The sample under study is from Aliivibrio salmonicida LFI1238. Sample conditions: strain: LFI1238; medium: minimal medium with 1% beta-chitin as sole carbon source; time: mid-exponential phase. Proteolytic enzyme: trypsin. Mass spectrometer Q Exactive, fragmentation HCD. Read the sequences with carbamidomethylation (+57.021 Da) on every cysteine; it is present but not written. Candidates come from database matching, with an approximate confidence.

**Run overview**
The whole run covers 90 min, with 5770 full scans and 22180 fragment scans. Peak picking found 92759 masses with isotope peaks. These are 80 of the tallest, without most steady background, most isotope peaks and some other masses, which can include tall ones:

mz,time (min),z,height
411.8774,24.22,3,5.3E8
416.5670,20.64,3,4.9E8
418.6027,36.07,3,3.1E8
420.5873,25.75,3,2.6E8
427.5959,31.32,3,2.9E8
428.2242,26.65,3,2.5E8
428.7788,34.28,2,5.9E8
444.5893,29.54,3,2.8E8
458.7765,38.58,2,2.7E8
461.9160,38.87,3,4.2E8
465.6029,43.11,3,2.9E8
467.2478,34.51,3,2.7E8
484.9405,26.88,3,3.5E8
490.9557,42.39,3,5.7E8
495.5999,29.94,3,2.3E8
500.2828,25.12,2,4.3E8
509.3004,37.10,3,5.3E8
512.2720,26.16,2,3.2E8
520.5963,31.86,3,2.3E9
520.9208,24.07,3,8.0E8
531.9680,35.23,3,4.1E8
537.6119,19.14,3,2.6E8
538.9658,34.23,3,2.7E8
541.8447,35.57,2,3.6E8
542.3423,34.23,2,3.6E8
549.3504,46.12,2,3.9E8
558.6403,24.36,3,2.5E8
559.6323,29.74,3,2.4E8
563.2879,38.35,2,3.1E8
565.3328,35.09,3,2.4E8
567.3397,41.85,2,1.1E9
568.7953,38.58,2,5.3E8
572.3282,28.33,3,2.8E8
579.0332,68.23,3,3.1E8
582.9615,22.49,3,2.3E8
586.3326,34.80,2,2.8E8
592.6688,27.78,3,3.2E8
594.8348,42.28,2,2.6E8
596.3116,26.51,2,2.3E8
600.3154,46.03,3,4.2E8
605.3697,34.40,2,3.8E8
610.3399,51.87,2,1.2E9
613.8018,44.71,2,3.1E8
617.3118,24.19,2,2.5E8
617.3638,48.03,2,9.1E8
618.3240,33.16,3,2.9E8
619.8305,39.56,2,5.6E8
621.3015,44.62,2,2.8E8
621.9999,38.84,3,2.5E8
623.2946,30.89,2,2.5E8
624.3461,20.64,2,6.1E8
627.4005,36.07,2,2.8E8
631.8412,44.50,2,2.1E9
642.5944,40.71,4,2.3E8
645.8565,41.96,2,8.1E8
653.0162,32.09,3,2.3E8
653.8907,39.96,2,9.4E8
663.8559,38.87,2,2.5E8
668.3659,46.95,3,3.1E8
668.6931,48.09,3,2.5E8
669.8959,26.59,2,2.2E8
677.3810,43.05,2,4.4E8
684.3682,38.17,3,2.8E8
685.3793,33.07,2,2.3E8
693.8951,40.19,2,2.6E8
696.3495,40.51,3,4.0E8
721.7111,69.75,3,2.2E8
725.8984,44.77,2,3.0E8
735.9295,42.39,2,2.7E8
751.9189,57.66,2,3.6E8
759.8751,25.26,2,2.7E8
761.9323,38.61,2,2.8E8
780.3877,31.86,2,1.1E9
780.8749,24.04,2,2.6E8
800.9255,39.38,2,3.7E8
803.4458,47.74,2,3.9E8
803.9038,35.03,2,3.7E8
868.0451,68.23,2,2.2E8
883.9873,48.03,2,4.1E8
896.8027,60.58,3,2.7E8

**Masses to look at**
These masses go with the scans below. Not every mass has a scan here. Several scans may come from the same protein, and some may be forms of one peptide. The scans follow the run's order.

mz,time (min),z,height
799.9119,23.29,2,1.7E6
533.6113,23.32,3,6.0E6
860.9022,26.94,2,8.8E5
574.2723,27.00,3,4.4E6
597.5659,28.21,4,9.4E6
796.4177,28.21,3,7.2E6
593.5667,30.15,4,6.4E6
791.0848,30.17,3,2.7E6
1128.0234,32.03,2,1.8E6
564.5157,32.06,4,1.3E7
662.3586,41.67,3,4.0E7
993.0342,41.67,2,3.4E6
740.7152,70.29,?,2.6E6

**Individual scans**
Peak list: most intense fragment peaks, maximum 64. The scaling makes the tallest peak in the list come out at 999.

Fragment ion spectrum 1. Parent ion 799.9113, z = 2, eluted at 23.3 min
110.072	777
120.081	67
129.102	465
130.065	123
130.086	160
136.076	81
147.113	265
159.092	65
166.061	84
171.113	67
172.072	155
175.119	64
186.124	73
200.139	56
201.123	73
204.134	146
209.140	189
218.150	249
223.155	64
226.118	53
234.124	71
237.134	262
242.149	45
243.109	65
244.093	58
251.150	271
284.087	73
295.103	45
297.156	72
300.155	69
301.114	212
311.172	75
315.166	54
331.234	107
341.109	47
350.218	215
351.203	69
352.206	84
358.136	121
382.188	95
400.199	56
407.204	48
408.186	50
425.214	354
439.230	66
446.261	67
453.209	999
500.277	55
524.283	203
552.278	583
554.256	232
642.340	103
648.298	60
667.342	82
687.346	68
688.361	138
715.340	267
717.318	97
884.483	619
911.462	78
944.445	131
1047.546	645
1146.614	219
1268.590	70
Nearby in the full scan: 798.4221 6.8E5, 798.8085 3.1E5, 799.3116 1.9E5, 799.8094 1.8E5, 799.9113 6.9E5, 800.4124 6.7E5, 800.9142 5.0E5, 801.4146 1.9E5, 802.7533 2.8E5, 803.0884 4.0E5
Possible identities: {"SDIHVYPVNQDIAK": "high"}
Annotated peaks: 110.072: Imm-H; 129.102: y1-H2O; 130.086: y1-NH3; 136.076: Imm-Y; 147.113: y1; 200.139: y2-H2O; 201.123: y2-NH3; 209.140: int(HV-CO); 218.150: y2; 223.155: int(IH-CO); 237.134: int(HV); 243.109: int(NQ); 244.093: int(QD); 251.150: int(IH); 300.155: int(DIA); 311.172: int(PVN); 331.234: y3; 350.218: int(IHV); 358.136: int(NQD); 400.199: int(HVY); 425.214: a4; 439.230: int(PVNQ); 446.261: y4; 453.209: b4; 524.283: a5; 552.278: b5; 554.256: int(PVNQD); 642.340: y11++; 667.342: int(PVNQDI); 687.346: a6; 688.361: y6; 715.340: b6; 884.483: y8; 911.462: b8; 1047.546: y9; 1146.614: y10; 1268.590: b11

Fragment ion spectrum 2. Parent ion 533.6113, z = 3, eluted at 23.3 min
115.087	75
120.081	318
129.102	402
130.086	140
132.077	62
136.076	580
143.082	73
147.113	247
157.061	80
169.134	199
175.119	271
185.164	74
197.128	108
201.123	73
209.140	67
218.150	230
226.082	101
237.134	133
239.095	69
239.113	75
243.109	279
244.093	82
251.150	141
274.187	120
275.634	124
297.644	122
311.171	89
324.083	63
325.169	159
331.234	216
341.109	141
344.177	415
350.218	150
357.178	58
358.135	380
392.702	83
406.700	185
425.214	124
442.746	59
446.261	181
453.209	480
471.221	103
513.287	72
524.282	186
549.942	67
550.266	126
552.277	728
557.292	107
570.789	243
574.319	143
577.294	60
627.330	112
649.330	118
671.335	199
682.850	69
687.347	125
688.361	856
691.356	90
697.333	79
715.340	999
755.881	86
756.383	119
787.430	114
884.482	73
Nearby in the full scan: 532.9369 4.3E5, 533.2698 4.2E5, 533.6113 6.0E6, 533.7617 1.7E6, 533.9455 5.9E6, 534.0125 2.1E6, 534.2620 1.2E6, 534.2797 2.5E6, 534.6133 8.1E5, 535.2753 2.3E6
Same neutral mass as scan 1, in a different charge state and at about the same time. Recurring here: that scan's b5, b6, y1, y2, y3, y4, y6 and y8.
Possible identities: {"SDIHVYPVNQDIAK": "high"}
Annotated peaks: 129.102: y1-H2O; 130.086: y1-NH3; 136.076: Imm-Y; 147.113: y1; 169.134: int(PV-CO); 197.128: int(PV); 201.123: y2-NH3; 209.140: int(HV-CO); 218.150: y2; 237.134: int(HV); 243.109: int(NQ); 244.093: int(QD); 251.150: int(IH); 311.171: int(PVN); 331.234: y3; 350.218: int(IHV); 357.178: int(QDI); 358.135: int(NQD); 406.700: b7++; 425.214: a4; 442.746: y8++; 446.261: y4; 453.209: b4; 471.221: int(NQDI); 524.282: y9++; 552.277: b5; 557.292: y5-NH3; 574.319: y5; 671.335: y6-NH3; 687.347: a6; 688.361: y6; 697.333: b6-H2O; 715.340: b6; 787.430: y7; 884.482: y8

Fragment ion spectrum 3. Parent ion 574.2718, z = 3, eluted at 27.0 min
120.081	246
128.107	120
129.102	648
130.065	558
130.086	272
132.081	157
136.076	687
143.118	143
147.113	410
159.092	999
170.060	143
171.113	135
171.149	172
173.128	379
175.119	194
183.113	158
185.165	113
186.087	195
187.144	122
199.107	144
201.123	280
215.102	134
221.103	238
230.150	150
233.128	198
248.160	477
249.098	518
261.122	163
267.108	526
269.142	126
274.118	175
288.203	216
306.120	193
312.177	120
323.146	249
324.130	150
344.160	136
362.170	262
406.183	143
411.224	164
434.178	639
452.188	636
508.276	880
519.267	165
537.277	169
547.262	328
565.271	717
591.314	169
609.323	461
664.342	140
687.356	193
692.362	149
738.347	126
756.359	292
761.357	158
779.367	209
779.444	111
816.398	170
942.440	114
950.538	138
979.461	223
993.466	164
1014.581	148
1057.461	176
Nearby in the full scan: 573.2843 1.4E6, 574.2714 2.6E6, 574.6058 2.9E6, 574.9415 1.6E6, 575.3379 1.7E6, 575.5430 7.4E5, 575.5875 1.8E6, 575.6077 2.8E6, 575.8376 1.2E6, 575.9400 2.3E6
Possible identities: {"EHGQIVDWM[Oxidation]TPYTK": "high"}
Annotated peaks: 129.102: y1-H2O; 130.086: y1-NH3; 136.076: Imm-Y; 147.113: y1; 159.092: Imm-W; 171.113: int(TP-CO); 186.087: int(GQ); 199.107: int(TP); 215.102: int(VD); 230.150: y2-H2O; 233.128: int(PY-CO); 248.160: y2; 249.098: b2-H2O; 261.122: int(PY); 267.108: b2; 306.120: b3-H2O; 323.146: int(HGQ); 324.130: b3; 344.160: int(TPY-H2O); 362.170: int(TPY); 411.224: y3; 434.178: b4-H2O; 452.188: b4; 508.276: y4; 537.277: a5; 547.262: b5-H2O; 565.271: b5; 591.314: y5-H2O; 609.323: y5; 664.342: b6; 692.362: y6-CH4SO; 738.347: y6-H2O; 756.359: y6; 761.357: b7-H2O; 779.367: b7; 942.440: y7; 993.466: y8-CH4SO; 1057.461: y8

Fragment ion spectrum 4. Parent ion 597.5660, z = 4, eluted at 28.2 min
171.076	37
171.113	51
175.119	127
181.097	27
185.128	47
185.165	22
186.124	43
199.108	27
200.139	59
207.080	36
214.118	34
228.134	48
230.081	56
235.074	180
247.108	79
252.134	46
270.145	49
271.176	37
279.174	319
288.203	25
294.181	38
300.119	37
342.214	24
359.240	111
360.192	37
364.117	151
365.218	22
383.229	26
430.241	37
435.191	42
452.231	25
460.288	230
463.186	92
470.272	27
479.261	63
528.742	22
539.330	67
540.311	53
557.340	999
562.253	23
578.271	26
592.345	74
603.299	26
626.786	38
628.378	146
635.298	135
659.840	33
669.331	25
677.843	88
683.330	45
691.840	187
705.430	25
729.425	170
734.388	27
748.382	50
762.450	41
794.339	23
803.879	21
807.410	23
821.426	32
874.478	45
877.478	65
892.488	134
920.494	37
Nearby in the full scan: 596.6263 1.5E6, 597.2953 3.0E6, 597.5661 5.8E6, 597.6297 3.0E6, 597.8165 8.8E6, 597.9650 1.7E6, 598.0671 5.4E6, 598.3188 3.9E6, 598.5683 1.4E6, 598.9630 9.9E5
Possible identities: {"M[Oxidation]SEVVDKHNVNILYTAPTAIR": "high"}
Annotated peaks: 171.076: b2-CH4SO; 171.113: int(PT-CO); 175.119: y1; 181.097: int(PT-H2O); 185.128: int(AI); 186.124: int(NV-CO); 199.108: int(PT); 200.139: int(NI-CO); 207.080: a2; 214.118: int(NV); 228.134: int(NI); 235.074: b2; 252.134: int(TAP-H2O); 270.145: int(TAP); 271.176: y2-NH3; 279.174: y5++; 288.203: y2; 300.119: b3-CH4SO; 342.214: y3-NH3; 359.240: y3; 364.117: b3; 365.218: y7++; 383.229: int(PTAI); 435.191: a4; 460.288: y4; 463.186: b4; 528.742: b9++; 539.330: y5-H2O; 540.311: y5-NH3; 557.340: y5; 562.253: b5; 578.271: b10++; 626.786: b11-NH3++; 628.378: y6; 635.298: b11++; 683.330: b12-NH3++; 691.840: b12++; 729.425: y7; 748.382: b13++; 874.478: y8-H2O; 892.488: y8

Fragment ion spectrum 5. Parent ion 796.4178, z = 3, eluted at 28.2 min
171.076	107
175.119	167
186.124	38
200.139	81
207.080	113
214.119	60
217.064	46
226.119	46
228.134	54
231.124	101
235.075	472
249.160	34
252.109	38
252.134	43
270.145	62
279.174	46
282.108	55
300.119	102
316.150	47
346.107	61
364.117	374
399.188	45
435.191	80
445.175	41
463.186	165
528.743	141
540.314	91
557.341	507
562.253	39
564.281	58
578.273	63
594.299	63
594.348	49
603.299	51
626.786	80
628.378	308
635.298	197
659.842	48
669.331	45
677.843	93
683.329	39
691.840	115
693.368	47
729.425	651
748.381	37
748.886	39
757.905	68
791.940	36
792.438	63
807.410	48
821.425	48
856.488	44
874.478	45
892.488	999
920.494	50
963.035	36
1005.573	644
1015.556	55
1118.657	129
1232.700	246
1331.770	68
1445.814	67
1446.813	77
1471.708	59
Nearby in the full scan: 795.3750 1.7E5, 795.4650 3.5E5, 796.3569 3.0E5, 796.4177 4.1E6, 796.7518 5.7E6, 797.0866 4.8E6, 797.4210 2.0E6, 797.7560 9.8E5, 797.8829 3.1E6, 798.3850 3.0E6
Same neutral mass as scan 4, at another charge and at about the same time. Recurring here: that scan's b12++, b13++, y1, y5, y5++, y6, y7 and y8.
Possible identities: {"M[Oxidation]SEVVDKHNVNILYTAPTAIR": "high"}
Annotated peaks: 171.076: b2-CH4SO; 175.119: y1; 186.124: int(NV-CO); 200.139: int(NI-CO); 207.080: a2; 214.119: int(NV); 217.064: b2-H2O; 228.134: int(NI); 235.075: b2; 252.109: int(HN); 252.134: int(TAP-H2O); 270.145: int(TAP); 279.174: y5++; 300.119: b3-CH4SO; 316.150: int(SEV); 346.107: b3-H2O; 364.117: b3; 399.188: b4-CH4SO; 435.191: a4; 445.175: b4-H2O; 463.186: b4; 528.743: b9++; 540.314: y5-NH3; 557.341: y5; 562.253: b5; 578.273: b10++; 626.786: b11-NH3++; 628.378: y6; 635.298: b11++; 683.329: b12-NH3++; 691.840: b12++; 729.425: y7; 748.381: b13++; 748.886: b13++ iso1; 791.940: y14++; 792.438: y14++ iso1; 874.478: y8-H2O; 892.488: y8; 963.035: y17++; 1005.573: y9; 1118.657: y10; 1232.700: y11; 1331.770: y12; 1445.814: y13; 1446.813: y13 iso1

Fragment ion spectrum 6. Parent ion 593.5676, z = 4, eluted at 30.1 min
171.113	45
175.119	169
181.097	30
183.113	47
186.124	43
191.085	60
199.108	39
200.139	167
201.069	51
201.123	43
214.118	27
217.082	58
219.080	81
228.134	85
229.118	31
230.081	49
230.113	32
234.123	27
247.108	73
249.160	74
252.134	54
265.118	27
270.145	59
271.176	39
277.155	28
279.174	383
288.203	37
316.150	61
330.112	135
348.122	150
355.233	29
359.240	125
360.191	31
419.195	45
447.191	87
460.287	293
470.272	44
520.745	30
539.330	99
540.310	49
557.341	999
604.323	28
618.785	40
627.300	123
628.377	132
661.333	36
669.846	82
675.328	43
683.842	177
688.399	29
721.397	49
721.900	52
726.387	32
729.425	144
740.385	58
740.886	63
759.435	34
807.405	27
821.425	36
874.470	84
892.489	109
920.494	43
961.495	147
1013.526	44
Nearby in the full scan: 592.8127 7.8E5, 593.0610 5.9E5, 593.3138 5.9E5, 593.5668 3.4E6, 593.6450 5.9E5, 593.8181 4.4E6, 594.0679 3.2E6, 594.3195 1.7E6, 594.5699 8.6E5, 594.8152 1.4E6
Compared with scan 5, the neutral mass is about 15.99 Da lighter. Shared peaks include that scan's y1, y5, y5++, y6, y7 and y8. Moved by the same mass, divided by the ion's charge: scan 5's b2 to 219.080, b3 to 348.122, b4 to 447.191, b9++ to 520.745, b11++ to 627.300.
Possible identities: {"MSEVVDKHNVNILYTAPTAIR": "high"}
Annotated peaks: 171.113: int(PT-CO); 175.119: y1; 181.097: int(PT-H2O); 186.124: int(NV-CO); 191.085: a2; 199.108: int(PT); 200.139: int(NI-CO); 201.069: b2-H2O; 201.123: int(EV-CO); 214.118: int(NV); 217.082: int(SE); 219.080: b2; 228.134: int(NI); 229.118: int(EV); 247.108: int(YT-H2O); 249.160: int(LY-CO); 252.134: int(TAP-H2O); 265.118: int(YT); 270.145: int(TAP); 271.176: y2-NH3; 277.155: int(LY); 279.174: y5++; 288.203: y2; 316.150: int(SEV); 330.112: b3-H2O; 348.122: b3; 359.240: y3; 419.195: a4; 447.191: b4; 460.287: y4; 520.745: b9++; 539.330: y5-H2O; 540.310: y5-NH3; 557.341: y5; 618.785: b11-NH3++; 627.300: b11++; 628.377: y6; 675.328: b12-NH3++; 683.842: b12++; 729.425: y7; 740.385: b13++; 740.886: b13++ iso1; 874.470: y8-H2O; 892.489: y8

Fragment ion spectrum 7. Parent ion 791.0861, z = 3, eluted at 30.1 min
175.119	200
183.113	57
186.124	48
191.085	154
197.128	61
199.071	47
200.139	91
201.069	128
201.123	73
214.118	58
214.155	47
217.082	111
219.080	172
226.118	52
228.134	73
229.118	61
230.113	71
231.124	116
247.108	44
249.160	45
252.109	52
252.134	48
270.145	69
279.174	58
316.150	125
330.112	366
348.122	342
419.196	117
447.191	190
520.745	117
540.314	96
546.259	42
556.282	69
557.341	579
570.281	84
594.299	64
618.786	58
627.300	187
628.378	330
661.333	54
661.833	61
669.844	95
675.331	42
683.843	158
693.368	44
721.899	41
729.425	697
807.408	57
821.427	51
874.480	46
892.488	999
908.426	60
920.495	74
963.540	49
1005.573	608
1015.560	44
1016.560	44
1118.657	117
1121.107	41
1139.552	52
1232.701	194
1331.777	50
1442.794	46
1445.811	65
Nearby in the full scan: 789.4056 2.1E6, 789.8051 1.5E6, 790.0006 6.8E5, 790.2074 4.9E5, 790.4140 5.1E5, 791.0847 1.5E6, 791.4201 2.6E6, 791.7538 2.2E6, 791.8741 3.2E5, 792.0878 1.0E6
The same neutral mass as scan 6, at another charge and at about the same time. Recurring here: scan 6's b11++, b12++, y1, y5, y5++, y6, y7 and y8.
Possible identities: {"MSEVVDKHNVNILYTAPTAIR": "high"}
Annotated peaks: 175.119: y1; 186.124: int(NV-CO); 191.085: a2; 199.071: int(SE-H2O); 200.139: int(NI-CO); 201.069: b2-H2O; 201.123: int(EV-CO); 214.118: int(NV); 217.082: int(SE); 219.080: b2; 228.134: int(NI); 229.118: int(EV); 252.109: int(HN); 252.134: int(TAP-H2O); 270.145: int(TAP); 279.174: y5++; 316.150: int(SEV); 330.112: b3-H2O; 348.122: b3; 419.196: a4; 447.191: b4; 520.745: b9++; 540.314: y5-NH3; 546.259: b5; 557.341: y5; 570.281: b10++; 618.786: b11-NH3++; 627.300: b11++; 628.378: y6; 675.331: b12-NH3++; 683.843: b12++; 729.425: y7; 874.480: y8-H2O; 892.488: y8; 908.426: b8-H2O; 1005.573: y9; 1118.657: y10; 1139.552: b10; 1232.701: y11; 1331.777: y12; 1445.811: y13

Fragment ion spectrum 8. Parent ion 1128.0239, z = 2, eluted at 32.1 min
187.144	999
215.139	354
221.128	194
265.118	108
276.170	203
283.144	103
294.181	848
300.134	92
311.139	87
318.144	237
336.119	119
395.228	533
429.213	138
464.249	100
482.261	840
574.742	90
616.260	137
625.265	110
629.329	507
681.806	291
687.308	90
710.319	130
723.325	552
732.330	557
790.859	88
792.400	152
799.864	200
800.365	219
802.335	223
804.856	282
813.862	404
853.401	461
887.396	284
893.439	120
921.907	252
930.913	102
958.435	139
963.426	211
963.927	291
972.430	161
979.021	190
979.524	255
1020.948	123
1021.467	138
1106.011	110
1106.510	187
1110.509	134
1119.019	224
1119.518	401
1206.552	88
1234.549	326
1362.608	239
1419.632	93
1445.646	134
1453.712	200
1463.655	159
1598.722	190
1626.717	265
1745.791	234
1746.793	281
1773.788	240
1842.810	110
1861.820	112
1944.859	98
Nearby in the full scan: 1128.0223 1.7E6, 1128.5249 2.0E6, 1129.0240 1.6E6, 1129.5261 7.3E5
Possible identities: {"TIYGDHDRFEQTYFSTFK": "high"}
Annotated peaks: 187.144: a2; 215.139: b2; 265.118: int(TY); 276.170: y2-H2O; 283.144: int(YF-CO); 294.181: y2; 311.139: int(YF); 336.119: int(YGD); 395.228: y3; 464.249: y4-H2O; 482.261: y4; 629.329: y5; 681.806: b11++; 687.308: b6; 723.325: b12-H2O++; 732.330: b12++; 802.335: b7; 804.856: b13-H2O++; 813.862: b13++; 853.401: y13++; 887.396: b14++; 893.439: y7; 921.907: b15-H2O++; 930.913: b15++; 958.435: b8; 972.430: b16-H2O++; 1020.948: y16++; 1119.019: precursor-H2O++; 1119.518: precursor-NH3++; 1206.552: a10; 1234.549: b10; 1362.608: b11; 1445.646: b12-H2O; 1453.712: y11; 1463.655: b12; 1598.722: a13; 1626.717: b13; 1745.791: a14; 1746.793: a14 iso1; 1773.788: b14; 1842.810: b15-H2O

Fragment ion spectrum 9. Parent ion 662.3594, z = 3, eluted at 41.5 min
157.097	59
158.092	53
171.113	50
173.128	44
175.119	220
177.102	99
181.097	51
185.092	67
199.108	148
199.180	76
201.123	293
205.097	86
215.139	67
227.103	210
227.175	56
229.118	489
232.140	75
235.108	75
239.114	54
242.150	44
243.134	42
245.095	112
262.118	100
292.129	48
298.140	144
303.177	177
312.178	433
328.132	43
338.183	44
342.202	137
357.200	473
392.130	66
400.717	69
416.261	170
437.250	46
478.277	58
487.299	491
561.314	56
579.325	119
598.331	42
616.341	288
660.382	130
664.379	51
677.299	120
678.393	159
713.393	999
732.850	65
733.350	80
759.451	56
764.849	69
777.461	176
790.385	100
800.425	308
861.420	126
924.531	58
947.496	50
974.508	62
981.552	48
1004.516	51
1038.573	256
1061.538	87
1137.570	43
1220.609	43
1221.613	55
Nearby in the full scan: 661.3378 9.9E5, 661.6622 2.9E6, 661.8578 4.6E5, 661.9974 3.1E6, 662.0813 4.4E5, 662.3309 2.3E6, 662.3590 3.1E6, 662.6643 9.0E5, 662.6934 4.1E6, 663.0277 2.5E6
Possible identities: {"IGAVHTVVFGGFSPEALAGR": "high"}
Annotated peaks: 157.097: int(SP-CO); 158.092: y1-NH3; 171.113: b2; 173.128: int(TV-CO); 175.119: y1; 177.102: int(FG-CO); 185.092: int(SP); 199.108: int(PE-CO); 201.123: int(TV); 205.097: int(FG); 227.103: int(PE); 232.140: y2; 235.108: int(FS); 239.114: int(HT); 242.150: b3; 262.118: int(FGG); 292.129: int(GFS); 298.140: int(PEA); 303.177: y3; 338.183: int(VHT); 357.200: y7++; 400.717: y8++; 416.261: y4; 437.250: int(VHTV); 478.277: b5; 487.299: y5; 561.314: b6-H2O; 579.325: b6; 598.331: y6-H2O; 616.341: y6; 660.382: b7-H2O; 678.393: b7; 713.393: y7; 759.451: b8-H2O; 777.461: b8; 800.425: y8; 924.531: b9; 947.496: y9; 981.552: b10; 1004.516: y10; 1038.573: b11; 1061.538: y11
Probably co-isolated: VEILPM[Oxidation]M[Oxidation]YLALSYDHR (3+, m/z 661.66): 229.118: b2; 312.178: y2; 342.202: b3; 677.299: y5; 790.385: y6; 861.420: y7; 974.508: y8; 1137.570: y9

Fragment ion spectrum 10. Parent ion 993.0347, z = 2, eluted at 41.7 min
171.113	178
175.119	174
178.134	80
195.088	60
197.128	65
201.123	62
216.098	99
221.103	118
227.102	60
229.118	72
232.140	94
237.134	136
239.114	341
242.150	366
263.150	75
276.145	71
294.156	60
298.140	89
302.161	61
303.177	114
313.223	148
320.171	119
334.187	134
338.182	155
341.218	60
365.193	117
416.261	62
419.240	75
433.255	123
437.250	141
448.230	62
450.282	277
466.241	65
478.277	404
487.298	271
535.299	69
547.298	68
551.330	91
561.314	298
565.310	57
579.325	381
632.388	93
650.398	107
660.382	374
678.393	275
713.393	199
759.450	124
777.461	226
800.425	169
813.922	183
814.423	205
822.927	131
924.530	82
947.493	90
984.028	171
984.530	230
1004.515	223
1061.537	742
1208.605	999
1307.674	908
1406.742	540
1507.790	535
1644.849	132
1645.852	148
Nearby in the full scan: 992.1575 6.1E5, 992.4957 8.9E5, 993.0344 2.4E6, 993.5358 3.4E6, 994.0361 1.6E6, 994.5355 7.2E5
The same neutral mass as scan 9, at another charge and at about the same time. The peaks in common include scan 9's y3, y4, y5, y7, y8, y9, y10 and y11.
Possible identities: {"IGAVHTVVFGGFSPEALAGR": "high"}
Annotated peaks: 171.113: b2; 175.119: y1; 201.123: int(TV); 221.103: int(HT-H2O); 227.102: int(PE); 232.140: y2; 237.134: int(VH); 239.114: int(HT); 242.150: b3; 298.140: int(PEA); 303.177: y3; 313.223: a4; 320.171: int(VHT-H2O); 338.182: int(VHT); 341.218: b4; 365.193: int(GAVH); 416.261: y4; 437.250: int(VHTV); 450.282: a5; 478.277: b5; 487.298: y5; 551.330: a6; 561.314: b6-H2O; 579.325: b6; 650.398: a7; 660.382: b7-H2O; 678.393: b7; 713.393: y7; 759.450: b8-H2O; 777.461: b8; 800.425: y8; 813.922: y16-H2O++; 814.423: y16-H2O++ iso1; 822.927: y16++; 924.530: b9; 947.493: y9; 984.028: precursor-H2O++; 984.530: precursor-H2O++ iso1; 1004.515: y10; 1061.537: y11; 1208.605: y12; 1307.674: y13; 1406.742: y14; 1507.790: y15; 1644.849: y16; 1645.852: y16 iso1

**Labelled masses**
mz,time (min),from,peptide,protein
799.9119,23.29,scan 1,SDIHVYPVNQDIAK,acs
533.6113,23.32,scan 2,SDIHVYPVNQDIAK,acs
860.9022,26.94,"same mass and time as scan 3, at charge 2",EHGQIVDWM[Oxidation]TPYTK,acs
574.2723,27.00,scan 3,EHGQIVDWM[Oxidation]TPYTK,acs
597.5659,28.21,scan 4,M[Oxidation]SEVVDKHNVNILYTAPTAIR,acs
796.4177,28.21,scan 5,M[Oxidation]SEVVDKHNVNILYTAPTAIR,acs
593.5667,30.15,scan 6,MSEVVDKHNVNILYTAPTAIR,acs
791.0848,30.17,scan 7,MSEVVDKHNVNILYTAPTAIR,acs
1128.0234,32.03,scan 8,TIYGDHDRFEQTYFSTFK,acs
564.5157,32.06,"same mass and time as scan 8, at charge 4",TIYGDHDRFEQTYFSTFK,acs
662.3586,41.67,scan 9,IGAVHTVVFGGFSPEALAGR,acs
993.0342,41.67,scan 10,IGAVHTVVFGGFSPEALAGR,acs
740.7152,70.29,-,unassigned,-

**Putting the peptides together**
- Scans 1, 2, 3, 4, 5, 6, 7, 8, 9 and 10: 5 peptides of Acetyl-coenzyme A synthetase (acs, B6EN99). These scans cover residues 2-15, 41-54, 155-174, 342-362 and 476-493 of its 649 residues.